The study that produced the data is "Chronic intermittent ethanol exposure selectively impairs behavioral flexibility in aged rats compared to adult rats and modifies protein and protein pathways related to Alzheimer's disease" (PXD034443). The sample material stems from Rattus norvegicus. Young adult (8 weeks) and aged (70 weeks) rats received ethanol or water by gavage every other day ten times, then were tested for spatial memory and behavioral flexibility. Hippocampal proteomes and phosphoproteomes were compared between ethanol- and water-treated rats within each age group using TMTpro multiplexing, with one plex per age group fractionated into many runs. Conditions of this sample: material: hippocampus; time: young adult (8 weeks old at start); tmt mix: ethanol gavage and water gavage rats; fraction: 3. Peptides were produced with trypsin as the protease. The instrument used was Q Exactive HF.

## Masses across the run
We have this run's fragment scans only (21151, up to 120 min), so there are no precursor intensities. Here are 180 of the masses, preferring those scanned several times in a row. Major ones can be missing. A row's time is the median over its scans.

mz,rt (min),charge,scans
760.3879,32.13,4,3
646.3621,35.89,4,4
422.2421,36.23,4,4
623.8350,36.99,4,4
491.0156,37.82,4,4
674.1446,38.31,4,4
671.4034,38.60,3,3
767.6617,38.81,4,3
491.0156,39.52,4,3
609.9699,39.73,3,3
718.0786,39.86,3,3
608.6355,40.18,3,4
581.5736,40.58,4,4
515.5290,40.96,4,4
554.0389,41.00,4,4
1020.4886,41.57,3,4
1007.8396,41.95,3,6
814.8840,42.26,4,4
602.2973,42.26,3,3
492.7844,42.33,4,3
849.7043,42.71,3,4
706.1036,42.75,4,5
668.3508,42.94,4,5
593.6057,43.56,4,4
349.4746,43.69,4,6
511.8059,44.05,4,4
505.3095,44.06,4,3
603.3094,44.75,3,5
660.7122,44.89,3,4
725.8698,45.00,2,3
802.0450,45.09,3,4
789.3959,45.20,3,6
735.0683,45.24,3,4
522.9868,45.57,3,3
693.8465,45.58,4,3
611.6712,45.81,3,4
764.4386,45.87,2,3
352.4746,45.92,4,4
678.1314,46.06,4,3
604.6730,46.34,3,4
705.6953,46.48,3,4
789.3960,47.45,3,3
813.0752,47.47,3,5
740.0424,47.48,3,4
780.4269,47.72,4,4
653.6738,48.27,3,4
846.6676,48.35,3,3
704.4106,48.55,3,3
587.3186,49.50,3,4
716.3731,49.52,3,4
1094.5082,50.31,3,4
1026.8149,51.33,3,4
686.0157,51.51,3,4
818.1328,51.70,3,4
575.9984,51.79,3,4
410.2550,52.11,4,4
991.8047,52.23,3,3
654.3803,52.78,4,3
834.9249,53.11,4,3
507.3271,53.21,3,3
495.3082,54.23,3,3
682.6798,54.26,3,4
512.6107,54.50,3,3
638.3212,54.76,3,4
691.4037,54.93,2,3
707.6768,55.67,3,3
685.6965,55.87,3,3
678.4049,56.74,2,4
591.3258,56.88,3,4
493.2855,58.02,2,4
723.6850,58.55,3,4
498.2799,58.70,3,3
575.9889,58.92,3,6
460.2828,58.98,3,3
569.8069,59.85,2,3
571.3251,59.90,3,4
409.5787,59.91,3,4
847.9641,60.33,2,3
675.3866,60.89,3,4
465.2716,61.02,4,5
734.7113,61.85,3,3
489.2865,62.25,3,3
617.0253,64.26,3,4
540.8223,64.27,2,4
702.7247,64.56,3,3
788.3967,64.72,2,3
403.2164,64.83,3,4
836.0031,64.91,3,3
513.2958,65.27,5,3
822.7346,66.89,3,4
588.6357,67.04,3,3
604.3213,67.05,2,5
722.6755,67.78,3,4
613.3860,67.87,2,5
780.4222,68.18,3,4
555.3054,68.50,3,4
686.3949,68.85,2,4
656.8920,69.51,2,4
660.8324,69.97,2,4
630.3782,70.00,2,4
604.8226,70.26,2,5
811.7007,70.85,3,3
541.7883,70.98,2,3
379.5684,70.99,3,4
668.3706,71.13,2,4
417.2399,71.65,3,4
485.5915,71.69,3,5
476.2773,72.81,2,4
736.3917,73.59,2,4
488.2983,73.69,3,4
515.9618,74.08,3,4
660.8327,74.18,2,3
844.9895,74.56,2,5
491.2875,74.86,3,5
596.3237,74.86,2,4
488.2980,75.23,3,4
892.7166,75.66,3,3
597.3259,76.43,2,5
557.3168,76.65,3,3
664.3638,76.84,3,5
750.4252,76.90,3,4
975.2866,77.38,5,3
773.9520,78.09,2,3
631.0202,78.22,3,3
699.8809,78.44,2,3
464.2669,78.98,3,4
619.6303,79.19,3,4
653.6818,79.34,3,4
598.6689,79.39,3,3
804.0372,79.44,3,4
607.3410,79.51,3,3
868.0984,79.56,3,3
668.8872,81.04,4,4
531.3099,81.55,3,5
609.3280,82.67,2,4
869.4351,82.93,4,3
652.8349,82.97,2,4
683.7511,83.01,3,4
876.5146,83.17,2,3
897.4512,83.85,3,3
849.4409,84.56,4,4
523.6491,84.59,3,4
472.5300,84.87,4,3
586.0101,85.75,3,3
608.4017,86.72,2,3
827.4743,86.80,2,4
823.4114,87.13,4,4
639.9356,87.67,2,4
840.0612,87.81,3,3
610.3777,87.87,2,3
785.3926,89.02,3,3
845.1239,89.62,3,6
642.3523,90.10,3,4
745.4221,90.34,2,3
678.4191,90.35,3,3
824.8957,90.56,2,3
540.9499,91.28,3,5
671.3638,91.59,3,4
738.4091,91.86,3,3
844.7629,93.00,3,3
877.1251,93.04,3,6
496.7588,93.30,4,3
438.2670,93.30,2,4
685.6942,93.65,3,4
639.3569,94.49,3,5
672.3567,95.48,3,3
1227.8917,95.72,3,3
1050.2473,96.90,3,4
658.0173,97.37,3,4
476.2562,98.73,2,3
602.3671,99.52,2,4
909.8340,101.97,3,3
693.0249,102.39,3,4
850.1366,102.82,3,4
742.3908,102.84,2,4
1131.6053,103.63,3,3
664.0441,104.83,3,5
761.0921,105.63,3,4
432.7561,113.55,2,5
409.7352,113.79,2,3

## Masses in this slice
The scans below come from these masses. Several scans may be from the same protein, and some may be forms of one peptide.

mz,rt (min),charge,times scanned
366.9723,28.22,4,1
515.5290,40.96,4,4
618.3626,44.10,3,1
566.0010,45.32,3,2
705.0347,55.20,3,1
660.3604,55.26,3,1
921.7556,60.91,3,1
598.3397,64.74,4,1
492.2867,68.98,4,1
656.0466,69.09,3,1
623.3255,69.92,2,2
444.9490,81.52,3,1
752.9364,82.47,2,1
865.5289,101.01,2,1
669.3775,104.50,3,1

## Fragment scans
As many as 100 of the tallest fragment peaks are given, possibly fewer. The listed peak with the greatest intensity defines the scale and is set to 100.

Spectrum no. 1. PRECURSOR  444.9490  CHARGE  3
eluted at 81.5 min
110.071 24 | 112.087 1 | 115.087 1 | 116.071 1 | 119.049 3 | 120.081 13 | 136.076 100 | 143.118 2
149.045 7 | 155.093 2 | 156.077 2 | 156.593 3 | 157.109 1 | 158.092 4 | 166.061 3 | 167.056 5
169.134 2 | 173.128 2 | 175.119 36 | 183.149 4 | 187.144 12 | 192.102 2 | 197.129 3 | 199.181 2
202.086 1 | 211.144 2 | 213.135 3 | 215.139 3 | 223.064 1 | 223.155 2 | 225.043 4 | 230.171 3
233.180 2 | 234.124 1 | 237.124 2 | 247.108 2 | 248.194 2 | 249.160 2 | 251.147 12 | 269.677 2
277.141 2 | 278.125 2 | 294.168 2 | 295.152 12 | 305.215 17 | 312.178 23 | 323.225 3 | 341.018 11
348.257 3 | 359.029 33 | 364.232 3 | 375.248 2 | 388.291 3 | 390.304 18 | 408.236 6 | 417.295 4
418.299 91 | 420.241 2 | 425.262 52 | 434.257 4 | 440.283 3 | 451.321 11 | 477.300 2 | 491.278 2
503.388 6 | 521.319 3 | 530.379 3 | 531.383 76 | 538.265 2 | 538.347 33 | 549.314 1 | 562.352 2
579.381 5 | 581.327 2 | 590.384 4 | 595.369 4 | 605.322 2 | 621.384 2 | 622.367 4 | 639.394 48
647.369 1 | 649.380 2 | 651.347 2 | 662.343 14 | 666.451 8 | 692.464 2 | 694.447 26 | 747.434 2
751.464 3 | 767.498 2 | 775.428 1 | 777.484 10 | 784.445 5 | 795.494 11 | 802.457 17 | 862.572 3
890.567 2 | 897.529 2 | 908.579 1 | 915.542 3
Peptide: no reliable match

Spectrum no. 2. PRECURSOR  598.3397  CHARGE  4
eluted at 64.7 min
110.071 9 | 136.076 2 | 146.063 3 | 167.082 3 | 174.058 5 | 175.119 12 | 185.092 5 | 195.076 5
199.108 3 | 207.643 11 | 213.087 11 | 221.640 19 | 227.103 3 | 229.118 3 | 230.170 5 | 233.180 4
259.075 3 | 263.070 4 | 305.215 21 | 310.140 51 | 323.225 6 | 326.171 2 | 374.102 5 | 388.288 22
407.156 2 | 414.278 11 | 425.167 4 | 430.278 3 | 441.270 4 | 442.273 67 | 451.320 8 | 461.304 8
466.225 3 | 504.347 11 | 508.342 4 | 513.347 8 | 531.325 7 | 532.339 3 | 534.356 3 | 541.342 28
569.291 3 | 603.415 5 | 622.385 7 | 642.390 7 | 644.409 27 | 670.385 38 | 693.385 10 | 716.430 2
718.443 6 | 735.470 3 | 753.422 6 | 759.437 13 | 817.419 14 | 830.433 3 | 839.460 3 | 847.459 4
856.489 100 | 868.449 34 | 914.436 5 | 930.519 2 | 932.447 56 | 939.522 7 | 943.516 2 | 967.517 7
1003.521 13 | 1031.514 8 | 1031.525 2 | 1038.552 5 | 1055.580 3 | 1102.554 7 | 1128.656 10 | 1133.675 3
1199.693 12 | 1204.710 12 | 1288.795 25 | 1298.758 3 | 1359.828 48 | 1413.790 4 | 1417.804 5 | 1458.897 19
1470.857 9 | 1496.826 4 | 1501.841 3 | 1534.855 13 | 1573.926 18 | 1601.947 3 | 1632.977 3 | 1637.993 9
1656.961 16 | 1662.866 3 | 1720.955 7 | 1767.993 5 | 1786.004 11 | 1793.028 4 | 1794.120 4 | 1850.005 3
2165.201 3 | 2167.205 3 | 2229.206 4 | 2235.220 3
Peptide: [TMTpro]-HVEM[Oxidation]DVAK[TMTpro]PDLTAALR, probability 0.99
Assigned peaks:
- imm(H), 110.07
- y1, 175.12
- internal PD-28, 185.09
- internal PD, 213.09
- b1^2+, 221.64
- internal VE, 229.12
- internal M[Oxidation]D, 263.07
- intact tag, 305.22
- internal PDL, 326.17
- a1, 414.28
- y4, 430.28
- b1, 442.27
- internal AK[TMTpro], 504.35
- a2, 513.35
- y5, 531.33
- b2, 541.34
- internal PDLTAA, 569.29
- internal VAK[TMTpro], 603.42
- a3, 642.39
- y6, 644.41
- b3, 670.39
- internal AK[TMTpro]PD, 716.43
- internal DVAK[TMTpro], 718.44
- b4-64, 753.42
- y7, 759.44
- b4, 817.42
- y8-17, 839.46
- y8, 856.49
- b5-64, 868.45
- b5-18, 914.44
- b11^2+, 930.52
- b5, 932.45
- b6-64, 967.52
- a6, 1003.52
- b6, 1031.51
- b7-64, 1038.55
- b7, 1102.55
- y9, 1288.80
- y10, 1359.83
- y11, 1458.90
- b8-64, 1470.86
- b8, 1534.86
- y12, 1573.93
- y13-64, 1656.96
- y13, 1720.96
- y14-64, 1786.00
- y14, 1850.01

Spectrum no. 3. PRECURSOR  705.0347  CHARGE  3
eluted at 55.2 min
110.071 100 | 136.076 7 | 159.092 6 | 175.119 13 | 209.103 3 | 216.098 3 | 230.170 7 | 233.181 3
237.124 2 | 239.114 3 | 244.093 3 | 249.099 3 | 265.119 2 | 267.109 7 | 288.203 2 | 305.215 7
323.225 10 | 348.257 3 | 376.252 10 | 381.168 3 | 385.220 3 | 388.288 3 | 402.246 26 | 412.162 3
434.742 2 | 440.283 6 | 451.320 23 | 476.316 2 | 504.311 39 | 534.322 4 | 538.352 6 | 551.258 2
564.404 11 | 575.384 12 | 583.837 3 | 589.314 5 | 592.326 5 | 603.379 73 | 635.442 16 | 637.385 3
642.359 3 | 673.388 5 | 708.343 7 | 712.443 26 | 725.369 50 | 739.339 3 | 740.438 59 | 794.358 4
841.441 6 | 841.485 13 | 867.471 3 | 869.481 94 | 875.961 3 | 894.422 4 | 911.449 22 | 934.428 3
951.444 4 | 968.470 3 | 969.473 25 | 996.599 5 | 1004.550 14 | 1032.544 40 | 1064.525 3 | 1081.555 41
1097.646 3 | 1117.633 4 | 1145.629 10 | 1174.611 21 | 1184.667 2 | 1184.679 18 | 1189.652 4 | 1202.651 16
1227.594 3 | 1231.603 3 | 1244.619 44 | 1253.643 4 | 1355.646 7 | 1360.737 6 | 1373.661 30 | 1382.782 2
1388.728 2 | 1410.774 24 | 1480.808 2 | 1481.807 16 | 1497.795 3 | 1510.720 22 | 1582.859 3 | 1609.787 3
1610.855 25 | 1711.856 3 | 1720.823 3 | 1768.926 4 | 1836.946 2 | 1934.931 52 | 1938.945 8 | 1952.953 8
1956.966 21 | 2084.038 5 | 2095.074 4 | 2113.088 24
Peptide: [TMTpro]-AQVHEYLGWHADNIR, probability 0.99
Assigned peaks:
- imm(H), 110.07
- imm(Y), 136.08
- imm(W), 159.09
- y1, 175.12
- internal HA, 209.10
- internal HE-28, 239.11
- internal HE-18, 249.10
- internal HE, 267.11
- y2, 288.20
- intact tag, 305.22
- a1, 348.26
- b1, 376.25
- internal GWH, 381.17
- y3-17, 385.22
- y3, 402.25
- a2, 476.32
- b2, 504.31
- a3, 575.38
- b3, 603.38
- y6-17, 708.34
- a4, 712.44
- y6, 725.37
- b4, 740.44
- a5, 841.49
- b5, 869.48
- y7-17, 894.42
- y7, 911.45
- y8-17, 951.44
- y8, 968.47
- a6, 1004.55
- b6, 1032.54
- y9-17, 1064.53
- y9, 1081.56
- a7, 1117.63
- b7, 1145.63
- b8, 1202.65
- y10-17, 1227.59
- y10, 1244.62
- y11-18, 1355.65
- a9, 1360.74
- y11, 1373.66
- b9, 1388.73
- y12, 1510.72
- y13, 1609.79
- b12, 1711.86
- y14-17, 1720.82
- p, 2113.09

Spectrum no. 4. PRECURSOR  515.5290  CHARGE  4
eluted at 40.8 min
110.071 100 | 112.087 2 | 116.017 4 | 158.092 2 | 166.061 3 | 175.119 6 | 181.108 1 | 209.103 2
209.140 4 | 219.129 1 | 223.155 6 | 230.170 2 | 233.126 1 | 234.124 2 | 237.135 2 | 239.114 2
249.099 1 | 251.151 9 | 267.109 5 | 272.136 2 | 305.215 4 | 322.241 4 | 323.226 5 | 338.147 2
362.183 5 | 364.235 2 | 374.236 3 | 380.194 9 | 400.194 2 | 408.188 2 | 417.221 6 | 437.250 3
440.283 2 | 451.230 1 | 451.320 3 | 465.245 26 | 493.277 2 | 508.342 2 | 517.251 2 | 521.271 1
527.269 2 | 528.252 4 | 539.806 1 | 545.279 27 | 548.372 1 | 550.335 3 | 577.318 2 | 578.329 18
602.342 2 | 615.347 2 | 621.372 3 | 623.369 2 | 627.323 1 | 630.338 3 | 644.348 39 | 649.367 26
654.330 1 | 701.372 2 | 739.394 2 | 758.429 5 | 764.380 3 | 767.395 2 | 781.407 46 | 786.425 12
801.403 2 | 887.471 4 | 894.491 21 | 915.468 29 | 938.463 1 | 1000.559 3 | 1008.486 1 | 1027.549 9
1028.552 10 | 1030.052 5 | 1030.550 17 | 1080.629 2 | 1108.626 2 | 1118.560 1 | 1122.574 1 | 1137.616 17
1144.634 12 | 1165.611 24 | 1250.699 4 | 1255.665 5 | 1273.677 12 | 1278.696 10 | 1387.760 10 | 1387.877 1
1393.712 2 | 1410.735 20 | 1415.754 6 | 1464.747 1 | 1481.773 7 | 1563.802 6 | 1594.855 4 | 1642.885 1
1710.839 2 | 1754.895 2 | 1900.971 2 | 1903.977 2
Peptide: [TMTpro]-C[Carbamidomethyl]LAHELHLHVQQNR, probability 0.99
Assigned peaks:
- imm(H), 110.07
- imm(R-17), 112.09
- y1-17, 158.09
- y1, 175.12
- internal AH-28, 181.11
- internal AH, 209.10
- internal HV-28, 209.14
- internal LH-28, 223.16
- internal HV, 237.14
- internal HE-28, 239.11
- internal HE-18, 249.10
- internal LH, 251.15
- internal HE, 267.11
- y2-17, 272.14
- intact tag, 305.22
- internal AHE, 338.15
- internal HEL-18, 362.18
- internal LHL, 364.24
- internal HEL, 380.19
- y3-17, 400.19
- y3, 417.22
- a1, 437.25
- internal LAHE, 451.23
- b1, 465.25
- internal ELHL, 493.28
- internal HELH, 517.25
- y4-18, 527.27
- y4-17, 528.25
- y4, 545.28
- a2, 550.34
- b2, 578.33
- a3, 621.37
- y5-17, 627.32
- y5, 644.35
- b3, 649.37
- a4, 758.43
- y6-17, 764.38
- y6, 781.41
- b4, 786.43
- a5, 887.47
- y7, 894.49
- b5, 915.47
- a6, 1000.56
- b6, 1028.55
- p^2+, 1030.05
- a7, 1137.62
- y9, 1144.63
- b7, 1165.61
- a8, 1250.70
- y10-18, 1255.67
- y10, 1273.68
- b8, 1278.70
- a9, 1387.76
- y11-17, 1393.71
- y11, 1410.74
- b9, 1415.75
- y12-17, 1464.75
- y12, 1481.77
- y13, 1594.86
- b11, 1642.89

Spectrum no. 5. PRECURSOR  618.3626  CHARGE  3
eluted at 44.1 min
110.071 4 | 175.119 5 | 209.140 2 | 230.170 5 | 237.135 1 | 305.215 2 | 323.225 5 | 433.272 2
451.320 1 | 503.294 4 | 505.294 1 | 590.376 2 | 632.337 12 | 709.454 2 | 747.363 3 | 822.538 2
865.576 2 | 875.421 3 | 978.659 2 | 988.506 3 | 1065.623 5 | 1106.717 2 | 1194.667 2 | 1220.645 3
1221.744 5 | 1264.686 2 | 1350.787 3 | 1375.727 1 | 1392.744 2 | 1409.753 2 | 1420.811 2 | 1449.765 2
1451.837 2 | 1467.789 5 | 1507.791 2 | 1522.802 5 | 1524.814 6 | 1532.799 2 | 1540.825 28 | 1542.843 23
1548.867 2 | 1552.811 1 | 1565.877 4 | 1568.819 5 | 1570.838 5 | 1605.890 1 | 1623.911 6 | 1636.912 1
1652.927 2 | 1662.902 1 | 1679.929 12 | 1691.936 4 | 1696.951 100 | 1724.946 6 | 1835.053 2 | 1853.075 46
Peptide: [TMTpro]-QK[TMTpro]LQDETNLR, probability 0.99
Assigned peaks:
- y1, 175.12
- intact tag, 305.22
- b1, 433.27
- y4, 503.29
- y5, 632.34
- y6, 747.36
- b2, 865.58
- y7, 875.42
- b3, 978.66
- y8, 988.51
- b4, 1106.72
- b5, 1221.74
- b6, 1350.79
- y9, 1420.81
- b7, 1451.84
- b8, 1565.88
- p, 1853.08

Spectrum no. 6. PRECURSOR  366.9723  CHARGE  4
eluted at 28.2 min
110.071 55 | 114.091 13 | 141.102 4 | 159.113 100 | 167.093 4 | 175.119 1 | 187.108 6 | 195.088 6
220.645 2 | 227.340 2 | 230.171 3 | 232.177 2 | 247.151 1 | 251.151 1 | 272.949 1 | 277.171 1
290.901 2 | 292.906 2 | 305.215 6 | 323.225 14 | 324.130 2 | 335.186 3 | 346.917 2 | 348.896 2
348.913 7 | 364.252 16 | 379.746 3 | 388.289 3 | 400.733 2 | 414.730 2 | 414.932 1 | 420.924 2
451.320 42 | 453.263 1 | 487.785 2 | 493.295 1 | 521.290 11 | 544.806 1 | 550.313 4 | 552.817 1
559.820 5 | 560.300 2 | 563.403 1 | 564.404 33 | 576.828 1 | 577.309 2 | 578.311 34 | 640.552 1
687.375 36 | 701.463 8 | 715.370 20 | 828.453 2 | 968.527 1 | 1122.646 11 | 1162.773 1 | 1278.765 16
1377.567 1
Peptide: [TMTpro]-SVSEGHLK[TMTpro], probability 0.99
Assigned peaks:
- imm(H), 110.07
- intact tag, 305.22
- internal EGH, 324.13
- a1, 364.25
- y4^2+, 379.75
- y1, 451.32
- y6^2+, 487.79
- y2, 564.40
- y3, 701.46

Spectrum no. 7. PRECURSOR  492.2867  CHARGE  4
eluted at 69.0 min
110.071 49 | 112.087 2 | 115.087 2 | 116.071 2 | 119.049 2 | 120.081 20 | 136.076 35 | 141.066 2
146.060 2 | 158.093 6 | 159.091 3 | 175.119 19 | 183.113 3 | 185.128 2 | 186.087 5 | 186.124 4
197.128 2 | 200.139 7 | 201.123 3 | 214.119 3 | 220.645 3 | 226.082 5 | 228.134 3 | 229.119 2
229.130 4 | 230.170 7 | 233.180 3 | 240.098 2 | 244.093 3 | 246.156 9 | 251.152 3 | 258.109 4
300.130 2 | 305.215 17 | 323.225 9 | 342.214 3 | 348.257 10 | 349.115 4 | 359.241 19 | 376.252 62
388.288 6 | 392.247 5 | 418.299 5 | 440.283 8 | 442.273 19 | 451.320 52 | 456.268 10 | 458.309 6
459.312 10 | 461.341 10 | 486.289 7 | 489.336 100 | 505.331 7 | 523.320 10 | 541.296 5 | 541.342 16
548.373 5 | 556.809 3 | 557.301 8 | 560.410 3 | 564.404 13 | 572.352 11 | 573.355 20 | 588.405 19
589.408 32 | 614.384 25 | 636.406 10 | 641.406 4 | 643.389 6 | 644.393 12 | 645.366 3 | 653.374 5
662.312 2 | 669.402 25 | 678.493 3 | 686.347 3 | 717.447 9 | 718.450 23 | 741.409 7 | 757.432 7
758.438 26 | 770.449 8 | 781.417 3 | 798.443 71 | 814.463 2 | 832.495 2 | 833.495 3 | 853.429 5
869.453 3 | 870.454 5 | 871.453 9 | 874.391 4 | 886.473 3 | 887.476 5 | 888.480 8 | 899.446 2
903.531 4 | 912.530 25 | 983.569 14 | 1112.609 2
Peptide: [TMTpro]-HVQELAEQLYK[TMTpro], probability 0.99
Assigned peaks:
- imm(H), 110.07
- imm(Y), 136.08
- intact tag, 305.22
- b1, 442.27
- y1, 451.32
- b5^2+, 456.27
- b2, 541.34
- y2, 614.38
- a3, 641.41
- b3, 669.40
- a4, 770.45
- b4-17, 781.42
- b4, 798.44
- p^2+, 983.57

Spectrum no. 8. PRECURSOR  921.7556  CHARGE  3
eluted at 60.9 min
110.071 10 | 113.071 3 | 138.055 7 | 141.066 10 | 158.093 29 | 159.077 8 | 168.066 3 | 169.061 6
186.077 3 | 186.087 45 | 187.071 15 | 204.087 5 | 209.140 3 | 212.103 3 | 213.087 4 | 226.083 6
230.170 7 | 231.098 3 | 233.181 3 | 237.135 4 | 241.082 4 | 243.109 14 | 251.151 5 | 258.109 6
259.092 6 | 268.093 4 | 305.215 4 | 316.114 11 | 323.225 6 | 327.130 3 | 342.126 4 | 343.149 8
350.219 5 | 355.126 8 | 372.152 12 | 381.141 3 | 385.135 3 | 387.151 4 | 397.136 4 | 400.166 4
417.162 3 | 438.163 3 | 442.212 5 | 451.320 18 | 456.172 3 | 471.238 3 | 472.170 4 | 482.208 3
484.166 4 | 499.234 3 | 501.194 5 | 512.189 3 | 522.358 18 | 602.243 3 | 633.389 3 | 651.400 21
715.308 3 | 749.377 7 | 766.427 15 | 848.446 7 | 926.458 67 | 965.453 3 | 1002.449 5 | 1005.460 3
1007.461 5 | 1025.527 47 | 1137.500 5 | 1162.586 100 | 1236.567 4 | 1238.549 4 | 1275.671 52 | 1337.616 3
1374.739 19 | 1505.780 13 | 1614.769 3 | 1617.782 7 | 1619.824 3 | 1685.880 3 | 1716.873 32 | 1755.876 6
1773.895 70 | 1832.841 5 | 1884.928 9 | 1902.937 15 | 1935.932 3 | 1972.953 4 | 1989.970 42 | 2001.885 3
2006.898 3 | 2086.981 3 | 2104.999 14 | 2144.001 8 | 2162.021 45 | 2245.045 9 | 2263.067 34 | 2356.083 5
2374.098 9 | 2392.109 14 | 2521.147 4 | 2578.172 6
Peptide: NAGEETGDSEGPNMVIHVC[Carbamidomethyl]DEAK[TMTpro], probability 0.99
Assigned peaks:
- imm(H), 110.07
- internal TG-18, 141.07
- a2, 158.09
- internal TG, 159.08
- b2-17, 169.06
- b2, 186.09
- internal GE, 187.07
- internal HV-28, 209.14
- internal PN, 212.10
- internal ET-18, 213.09
- b3-17, 226.08
- internal ET, 231.10
- internal HV, 237.14
- internal EE-18, 241.08
- b3, 243.11
- internal IH, 251.15
- internal AGE, 258.11
- internal EE, 259.09
- intact tag, 305.22
- internal GEE, 316.11
- internal VIH, 350.22
- b4-17, 355.13
- b4, 372.15
- internal AGEE, 387.15
- internal GPNM, 400.17
- internal GEET, 417.16
- internal PNMV, 442.21
- y1, 451.32
- b5-17, 484.17
- b5, 501.19
- internal HVC[Carbamidomethyl]D, 512.19
- y2, 522.36
- b6, 602.24
- y3-18, 633.39
- y3, 651.40
- y4, 766.43
- y5, 926.46
- y6, 1025.53
- y7, 1162.59
- y8, 1275.67
- y9, 1374.74
- y10, 1505.78
- y11, 1619.82
- y12, 1716.87
- y13-18, 1755.88
- y13, 1773.90
- y14-18, 1884.93
- y14, 1902.94
- y15-17, 1972.95
- y15, 1989.97
- y16-18, 2086.98
- y16, 2105.00
- y17-18, 2144.00
- y17, 2162.02
- y18-18, 2245.05
- y18, 2263.07
- y19-18, 2374.10
- y19, 2392.11
- y20, 2521.15
- y21, 2578.17

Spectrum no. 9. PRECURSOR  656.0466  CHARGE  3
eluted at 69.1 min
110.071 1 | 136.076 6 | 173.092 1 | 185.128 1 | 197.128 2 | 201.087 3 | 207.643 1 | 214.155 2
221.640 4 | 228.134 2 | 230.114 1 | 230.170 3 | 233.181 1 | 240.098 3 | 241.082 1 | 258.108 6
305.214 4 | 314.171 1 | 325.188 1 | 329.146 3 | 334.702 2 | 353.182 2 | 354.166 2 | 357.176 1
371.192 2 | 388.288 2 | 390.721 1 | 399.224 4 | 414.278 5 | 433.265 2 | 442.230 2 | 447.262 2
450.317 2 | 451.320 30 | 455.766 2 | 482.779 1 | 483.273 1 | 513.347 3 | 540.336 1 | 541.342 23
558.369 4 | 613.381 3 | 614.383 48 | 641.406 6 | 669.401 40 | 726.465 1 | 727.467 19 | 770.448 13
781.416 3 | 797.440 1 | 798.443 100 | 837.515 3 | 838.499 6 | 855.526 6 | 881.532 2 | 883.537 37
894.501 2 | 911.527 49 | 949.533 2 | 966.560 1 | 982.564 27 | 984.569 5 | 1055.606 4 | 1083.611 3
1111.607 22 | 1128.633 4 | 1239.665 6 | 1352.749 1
Same neutral mass as scan 7, in a different charge state and at about the same time. Recurring here: scan 7's b2, b3, b4, y1 and y2.
Peptide: [TMTpro]-HVQELAEQLYK[TMTpro], probability 0.99
Assigned peaks:
- imm(H), 110.07
- imm(Y), 136.08
- internal AE-28, 173.09
- internal LA, 185.13
- internal AE, 201.09
- b1^2+, 221.64
- internal VQ, 228.13
- internal QE-28, 230.11
- internal QE-18, 240.10
- internal QE, 258.11
- intact tag, 305.21
- internal ELA, 314.17
- internal AEQ, 329.15
- internal QEL-18, 353.18
- internal VQE, 357.18
- internal QEL, 371.19
- b4-18^2+, 390.72
- a1, 414.28
- internal QELA, 442.23
- b5-18^2+, 447.26
- y1, 451.32
- b6-18^2+, 482.78
- b6-17^2+, 483.27
- a2, 513.35
- b2, 541.34
- y2, 614.38
- a3, 641.41
- b3, 669.40
- y3, 727.47
- a4, 770.45
- b4-17, 781.42
- b4, 798.44
- y4-18, 837.52
- y4-17, 838.50
- y4, 855.53
- a5, 883.54
- b5-17, 894.50
- b5, 911.53
- y5-18, 966.56
- b6, 982.56
- y5, 984.57
- y6, 1055.61
- a7, 1083.61
- b7, 1111.61
- b8, 1239.67
- b9, 1352.75

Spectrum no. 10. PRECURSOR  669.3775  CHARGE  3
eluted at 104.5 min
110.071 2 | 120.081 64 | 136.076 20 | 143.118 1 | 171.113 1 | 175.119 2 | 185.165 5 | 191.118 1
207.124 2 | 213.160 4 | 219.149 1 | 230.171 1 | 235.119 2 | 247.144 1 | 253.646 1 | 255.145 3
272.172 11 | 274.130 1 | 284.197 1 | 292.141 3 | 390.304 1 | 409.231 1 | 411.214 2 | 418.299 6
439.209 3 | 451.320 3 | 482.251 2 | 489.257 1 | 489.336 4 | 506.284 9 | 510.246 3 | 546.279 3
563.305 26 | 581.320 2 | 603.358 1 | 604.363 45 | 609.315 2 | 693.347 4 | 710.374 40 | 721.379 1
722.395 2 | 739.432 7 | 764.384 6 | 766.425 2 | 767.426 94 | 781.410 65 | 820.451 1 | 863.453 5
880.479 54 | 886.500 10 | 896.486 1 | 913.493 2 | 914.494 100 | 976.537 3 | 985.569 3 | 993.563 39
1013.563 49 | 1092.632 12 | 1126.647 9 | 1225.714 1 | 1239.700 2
Peptide: [TMTpro]-LADYFVLVAFGPHPR, probability 0.99
Assigned peaks:
- imm(H), 110.07
- imm(F), 120.08
- imm(Y), 136.08
- internal VA-28, 143.12
- internal VA, 171.11
- y1, 175.12
- internal VL-28, 185.17
- internal PH-28, 207.12
- internal VL, 213.16
- internal FV-28, 219.15
- internal PH, 235.12
- internal FV, 247.14
- y4^2+, 253.65
- y2-17, 255.15
- y2, 272.17
- internal LVA, 284.20
- internal GPH, 292.14
- a1, 390.30
- y3, 409.23
- b1, 418.30
- internal FGPH, 439.21
- y4-17, 489.26
- b2, 489.34
- y4, 506.28
- y5-17, 546.28
- y5, 563.31
- b3, 604.36
- y6-17, 693.35
- y6, 710.37
- a4, 739.43
- y7-17, 764.38
- b4, 767.43
- y7, 781.41
- y8-17, 863.45
- y8, 880.48
- a5, 886.50
- b5-18, 896.49
- b5, 914.49
- y9-17, 976.54
- a6, 985.57
- y9, 993.56
- b6, 1013.56
- y10, 1092.63
- b7, 1126.65
- b8, 1225.71
- y11, 1239.70

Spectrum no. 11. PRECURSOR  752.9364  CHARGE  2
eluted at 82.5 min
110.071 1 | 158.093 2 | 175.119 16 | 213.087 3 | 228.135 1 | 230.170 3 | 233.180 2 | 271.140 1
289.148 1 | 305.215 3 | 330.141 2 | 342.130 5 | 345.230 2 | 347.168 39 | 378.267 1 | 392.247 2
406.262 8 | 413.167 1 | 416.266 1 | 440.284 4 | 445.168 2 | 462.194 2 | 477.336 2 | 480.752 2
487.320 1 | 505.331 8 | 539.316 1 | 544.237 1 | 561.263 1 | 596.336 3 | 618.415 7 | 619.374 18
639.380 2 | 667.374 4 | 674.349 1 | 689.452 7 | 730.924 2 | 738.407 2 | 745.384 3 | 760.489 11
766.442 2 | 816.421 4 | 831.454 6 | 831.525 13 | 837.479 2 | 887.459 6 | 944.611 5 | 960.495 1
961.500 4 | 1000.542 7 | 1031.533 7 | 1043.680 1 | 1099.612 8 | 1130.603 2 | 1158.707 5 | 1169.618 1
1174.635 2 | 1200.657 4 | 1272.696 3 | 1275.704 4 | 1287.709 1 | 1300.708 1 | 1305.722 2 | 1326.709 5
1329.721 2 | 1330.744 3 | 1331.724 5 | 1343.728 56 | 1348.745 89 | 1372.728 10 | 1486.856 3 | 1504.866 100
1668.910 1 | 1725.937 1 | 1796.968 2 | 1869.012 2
Peptide: [TMTpro]-TVLAAAIVDGDR, probability 0.99
Assigned peaks:
- y1-17, 158.09
- y1, 175.12
- intact tag, 305.22
- y3-17, 330.14
- y3, 347.17
- a1, 378.27
- b1, 406.26
- y4-17, 445.17
- y4, 462.19
- a2, 477.34
- b2-18, 487.32
- b2, 505.33
- y5-17, 544.24
- y5, 561.26
- b3, 618.42
- y6, 674.35
- b4, 689.45
- y7, 745.38
- b5, 760.49
- y8, 816.42
- b6, 831.53
- y9, 887.46
- b7, 944.61
- y10, 1000.54
- b8, 1043.68
- y11, 1099.61
- b9, 1158.71
- b11, 1330.74
- p, 1504.87

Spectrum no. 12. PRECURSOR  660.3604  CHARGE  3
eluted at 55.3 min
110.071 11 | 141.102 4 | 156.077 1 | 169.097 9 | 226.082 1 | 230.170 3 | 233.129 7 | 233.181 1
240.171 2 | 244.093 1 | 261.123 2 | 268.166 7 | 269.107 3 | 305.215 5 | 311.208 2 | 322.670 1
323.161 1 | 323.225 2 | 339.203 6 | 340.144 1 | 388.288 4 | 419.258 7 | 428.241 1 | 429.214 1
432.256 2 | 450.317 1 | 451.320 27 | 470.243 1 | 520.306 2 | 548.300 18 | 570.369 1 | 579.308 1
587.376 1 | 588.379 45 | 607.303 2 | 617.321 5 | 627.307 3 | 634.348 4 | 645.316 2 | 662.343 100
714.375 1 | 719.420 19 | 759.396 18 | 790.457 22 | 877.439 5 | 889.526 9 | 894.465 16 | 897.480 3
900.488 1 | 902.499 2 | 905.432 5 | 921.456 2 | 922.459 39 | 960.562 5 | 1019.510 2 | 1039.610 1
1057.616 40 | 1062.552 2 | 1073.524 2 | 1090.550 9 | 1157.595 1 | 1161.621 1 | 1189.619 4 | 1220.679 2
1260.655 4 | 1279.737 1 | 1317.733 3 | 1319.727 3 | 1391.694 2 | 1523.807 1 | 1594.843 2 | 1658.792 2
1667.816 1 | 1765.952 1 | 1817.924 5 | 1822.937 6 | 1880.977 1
Peptide: [TMTpro]-NENPYPAVAMHK[TMTpro], probability 0.99
Assigned peaks:
- imm(H), 110.07
- internal PA-28, 141.10
- internal PA, 169.10
- internal EN-18, 226.08
- internal PY-28, 233.13
- internal EN, 244.09
- internal PY, 261.12
- internal PAV, 268.17
- internal MH, 269.11
- intact tag, 305.22
- internal PAVA, 339.20
- internal AMH, 340.14
- b1, 419.26
- internal PYPA, 429.21
- y1, 451.32
- internal PAVAM, 470.24
- a2, 520.31
- b2, 548.30
- y2-18, 570.37
- y2, 588.38
- internal PAVAMH, 607.30
- a3, 634.35
- b3-17, 645.32
- b3, 662.34
- y3, 719.42
- b4, 759.40
- y4, 790.46
- y5, 889.53
- a5, 894.47
- b5-17, 905.43
- b5, 922.46
- y6, 960.56
- b6, 1019.51
- y7, 1057.62
- a7, 1062.55
- b7-17, 1073.52
- b7, 1090.55
- a8, 1161.62
- b8, 1189.62
- y8, 1220.68
- b9, 1260.66
- y9, 1317.73
- b10, 1391.69

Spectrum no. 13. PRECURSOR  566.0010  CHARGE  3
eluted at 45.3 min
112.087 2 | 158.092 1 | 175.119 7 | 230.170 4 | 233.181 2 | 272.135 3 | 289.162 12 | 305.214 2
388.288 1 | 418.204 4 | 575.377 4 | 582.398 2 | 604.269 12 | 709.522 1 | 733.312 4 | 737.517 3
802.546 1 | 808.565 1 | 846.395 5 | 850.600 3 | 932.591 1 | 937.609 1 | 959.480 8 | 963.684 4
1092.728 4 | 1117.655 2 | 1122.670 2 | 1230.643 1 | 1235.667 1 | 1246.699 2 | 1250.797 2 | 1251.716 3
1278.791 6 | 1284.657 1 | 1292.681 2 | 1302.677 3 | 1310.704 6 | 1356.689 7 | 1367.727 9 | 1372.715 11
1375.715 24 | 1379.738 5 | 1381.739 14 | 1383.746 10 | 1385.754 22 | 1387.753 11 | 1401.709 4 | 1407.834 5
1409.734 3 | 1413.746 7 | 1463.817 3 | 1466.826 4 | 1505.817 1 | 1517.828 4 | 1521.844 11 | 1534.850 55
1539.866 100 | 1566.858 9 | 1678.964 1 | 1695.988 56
Peptide: [TMTpro]-K[TMTpro]LLEGEENR, probability 0.99
Assigned peaks:
- imm(R-17), 112.09
- y1-17, 158.09
- y1, 175.12
- y2-17, 272.14
- y2, 289.16
- intact tag, 305.21
- y3, 418.20
- b5^2+, 575.38
- y5, 604.27
- a1, 709.52
- y6, 733.31
- b1, 737.52
- y7, 846.40
- b2, 850.60
- y8, 959.48
- b3, 963.68
- b4, 1092.73
- a6, 1250.80
- b6, 1278.79
- b7, 1407.83
- p, 1695.99

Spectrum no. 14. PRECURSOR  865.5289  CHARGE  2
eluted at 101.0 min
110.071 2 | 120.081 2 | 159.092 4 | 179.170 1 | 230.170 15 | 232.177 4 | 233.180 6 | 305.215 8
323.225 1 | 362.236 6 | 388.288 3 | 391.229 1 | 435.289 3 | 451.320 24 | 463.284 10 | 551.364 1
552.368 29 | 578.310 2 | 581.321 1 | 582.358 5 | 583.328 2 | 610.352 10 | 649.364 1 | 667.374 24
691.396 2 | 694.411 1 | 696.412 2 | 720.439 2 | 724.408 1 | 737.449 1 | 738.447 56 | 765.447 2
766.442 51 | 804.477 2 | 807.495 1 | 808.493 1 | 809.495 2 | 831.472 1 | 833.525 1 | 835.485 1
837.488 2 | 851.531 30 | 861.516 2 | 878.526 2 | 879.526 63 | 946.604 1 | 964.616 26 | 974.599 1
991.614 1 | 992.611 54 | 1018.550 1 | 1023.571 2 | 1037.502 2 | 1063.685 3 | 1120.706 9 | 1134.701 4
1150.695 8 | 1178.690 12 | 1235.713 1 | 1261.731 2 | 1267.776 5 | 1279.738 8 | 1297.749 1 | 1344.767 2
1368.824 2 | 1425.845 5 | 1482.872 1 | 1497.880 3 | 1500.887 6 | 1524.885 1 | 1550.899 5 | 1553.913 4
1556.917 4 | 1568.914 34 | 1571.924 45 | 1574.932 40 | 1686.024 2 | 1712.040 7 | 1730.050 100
Peptide: [TMTpro]-GTFGVLLWTK[TMTpro], probability 0.99
Assigned peaks:
- imm(F), 120.08
- imm(W), 159.09
- intact tag, 305.22
- b1, 362.24
- a2, 435.29
- y1, 451.32
- b2, 463.28
- y2, 552.37
- a3, 582.36
- b3, 610.35
- b4-18, 649.36
- b4, 667.37
- y3-18, 720.44
- y3, 738.45
- b5, 766.44
- y4-18, 833.53
- y4, 851.53
- b6-18, 861.52
- b6, 879.53
- y5-18, 946.60
- y5, 964.62
- b7-18, 974.60
- b7, 992.61
- y6, 1063.69
- y7, 1120.71
- a8, 1150.70
- b8, 1178.69
- b9-18, 1261.73
- y8, 1267.78
- b9, 1279.74
- y9, 1368.82
- p, 1730.05

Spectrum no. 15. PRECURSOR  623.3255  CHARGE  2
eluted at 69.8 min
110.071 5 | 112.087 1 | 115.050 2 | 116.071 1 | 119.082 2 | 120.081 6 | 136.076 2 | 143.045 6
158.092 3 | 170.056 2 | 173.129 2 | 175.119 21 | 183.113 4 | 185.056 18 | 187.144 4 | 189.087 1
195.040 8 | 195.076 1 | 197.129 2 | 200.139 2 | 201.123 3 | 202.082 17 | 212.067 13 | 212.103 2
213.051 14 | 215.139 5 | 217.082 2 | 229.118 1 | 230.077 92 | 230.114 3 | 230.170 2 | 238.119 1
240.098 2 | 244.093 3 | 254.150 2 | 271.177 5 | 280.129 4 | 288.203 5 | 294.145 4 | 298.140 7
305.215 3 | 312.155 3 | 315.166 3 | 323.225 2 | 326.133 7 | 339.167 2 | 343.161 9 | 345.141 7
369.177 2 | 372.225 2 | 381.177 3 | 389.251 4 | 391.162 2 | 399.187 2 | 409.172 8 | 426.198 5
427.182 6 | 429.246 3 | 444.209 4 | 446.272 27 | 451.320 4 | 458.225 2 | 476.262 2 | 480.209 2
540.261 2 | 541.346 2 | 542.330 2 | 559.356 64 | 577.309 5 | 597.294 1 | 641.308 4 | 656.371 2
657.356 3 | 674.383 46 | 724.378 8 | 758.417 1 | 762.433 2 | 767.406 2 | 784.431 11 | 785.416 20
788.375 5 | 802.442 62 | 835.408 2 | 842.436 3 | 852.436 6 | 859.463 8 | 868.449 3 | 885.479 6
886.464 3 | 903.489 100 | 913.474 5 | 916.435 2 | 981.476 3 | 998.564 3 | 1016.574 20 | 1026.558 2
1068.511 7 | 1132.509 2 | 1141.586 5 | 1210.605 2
Peptide: DNLTQDLGTLR, probability 0.99
Assigned peaks:
- imm(R-17), 112.09
- y1-17, 158.09
- y1, 175.12
- internal LT-28, 187.14
- internal LT-18, 197.13
- internal DL-28, 201.12
- a2, 202.08
- b2-18, 212.07
- internal TQ-18, 212.10
- b2-17, 213.05
- internal LT, 215.14
- internal DL, 229.12
- b2, 230.08
- internal TQ, 230.11
- internal QD, 244.09
- y2-17, 271.18
- y2, 288.20
- a3, 315.17
- b3-17, 326.13
- b3, 343.16
- internal TQD, 345.14
- y3-17, 372.23
- y3, 389.25
- b4-18, 426.20
- b4-17, 427.18
- y4-17, 429.25
- b4, 444.21
- y4, 446.27
- internal LTQD, 458.23
- y5-18, 541.35
- y5-17, 542.33
- y5, 559.36
- y6-18, 656.37
- y6-17, 657.36
- y6, 674.38
- y7-18, 784.43
- y7-17, 785.42
- y7, 802.44
- y8-18, 885.48
- y8-17, 886.46
- y8, 903.49
- y9-18, 998.56
- y9, 1016.57

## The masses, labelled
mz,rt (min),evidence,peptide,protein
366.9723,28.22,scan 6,[TMTpro]-SVSEGHLK[TMTpro],Gfap
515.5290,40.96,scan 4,[TMTpro]-C[Carbamidomethyl]LAHELHLHVQQNR,Sbf1
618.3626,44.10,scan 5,[TMTpro]-QK[TMTpro]LQDETNLR,Gfap
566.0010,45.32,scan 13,[TMTpro]-K[TMTpro]LLEGEENR,Gfap
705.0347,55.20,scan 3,[TMTpro]-AQVHEYLGWHADNIR,Gstt2
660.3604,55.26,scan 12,[TMTpro]-NENPYPAVAMHK[TMTpro],Sbf1
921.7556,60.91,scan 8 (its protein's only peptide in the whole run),NAGEETGDSEGPNMVIHVC[Carbamidomethyl]DEAK[TMTpro],Sanbr (rests on one peptide)
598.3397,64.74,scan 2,[TMTpro]-HVEM[Oxidation]DVAK[TMTpro]PDLTAALR,Gfap
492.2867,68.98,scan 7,[TMTpro]-HVQELAEQLYK[TMTpro],Sbf1
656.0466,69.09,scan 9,[TMTpro]-HVQELAEQLYK[TMTpro],Sbf1
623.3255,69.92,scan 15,DNLTQDLGTLR,Gfap
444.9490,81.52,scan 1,unknown,-
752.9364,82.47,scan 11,[TMTpro]-TVLAAAIVDGDR,Cdc42bpb
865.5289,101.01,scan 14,[TMTpro]-GTFGVLLWTK[TMTpro],Gstt2
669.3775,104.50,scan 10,[TMTpro]-LADYFVLVAFGPHPR,Sbf1

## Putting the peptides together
- Scans 2, 5, 6, 13 and 15: 5 peptides of Glial fibrillary acidic protein (Gfap, P47819). These scans cover residues 140-160, 219-234, 366-374 and 396-403 of its 430 residues.
- Scans 3 and 14: 2 peptides of Glutathione S-transferase theta-2 (Gstt2, P30713). These scans cover residues 93-117 of its 244 residues.
- Scans 4, 7, 9, 10 and 12: 4 peptides of SET binding factor 1 (Sbf1, M0RAP5). These scans cover residues 4-18, 466-488 and 600-613 of its 1893 residues.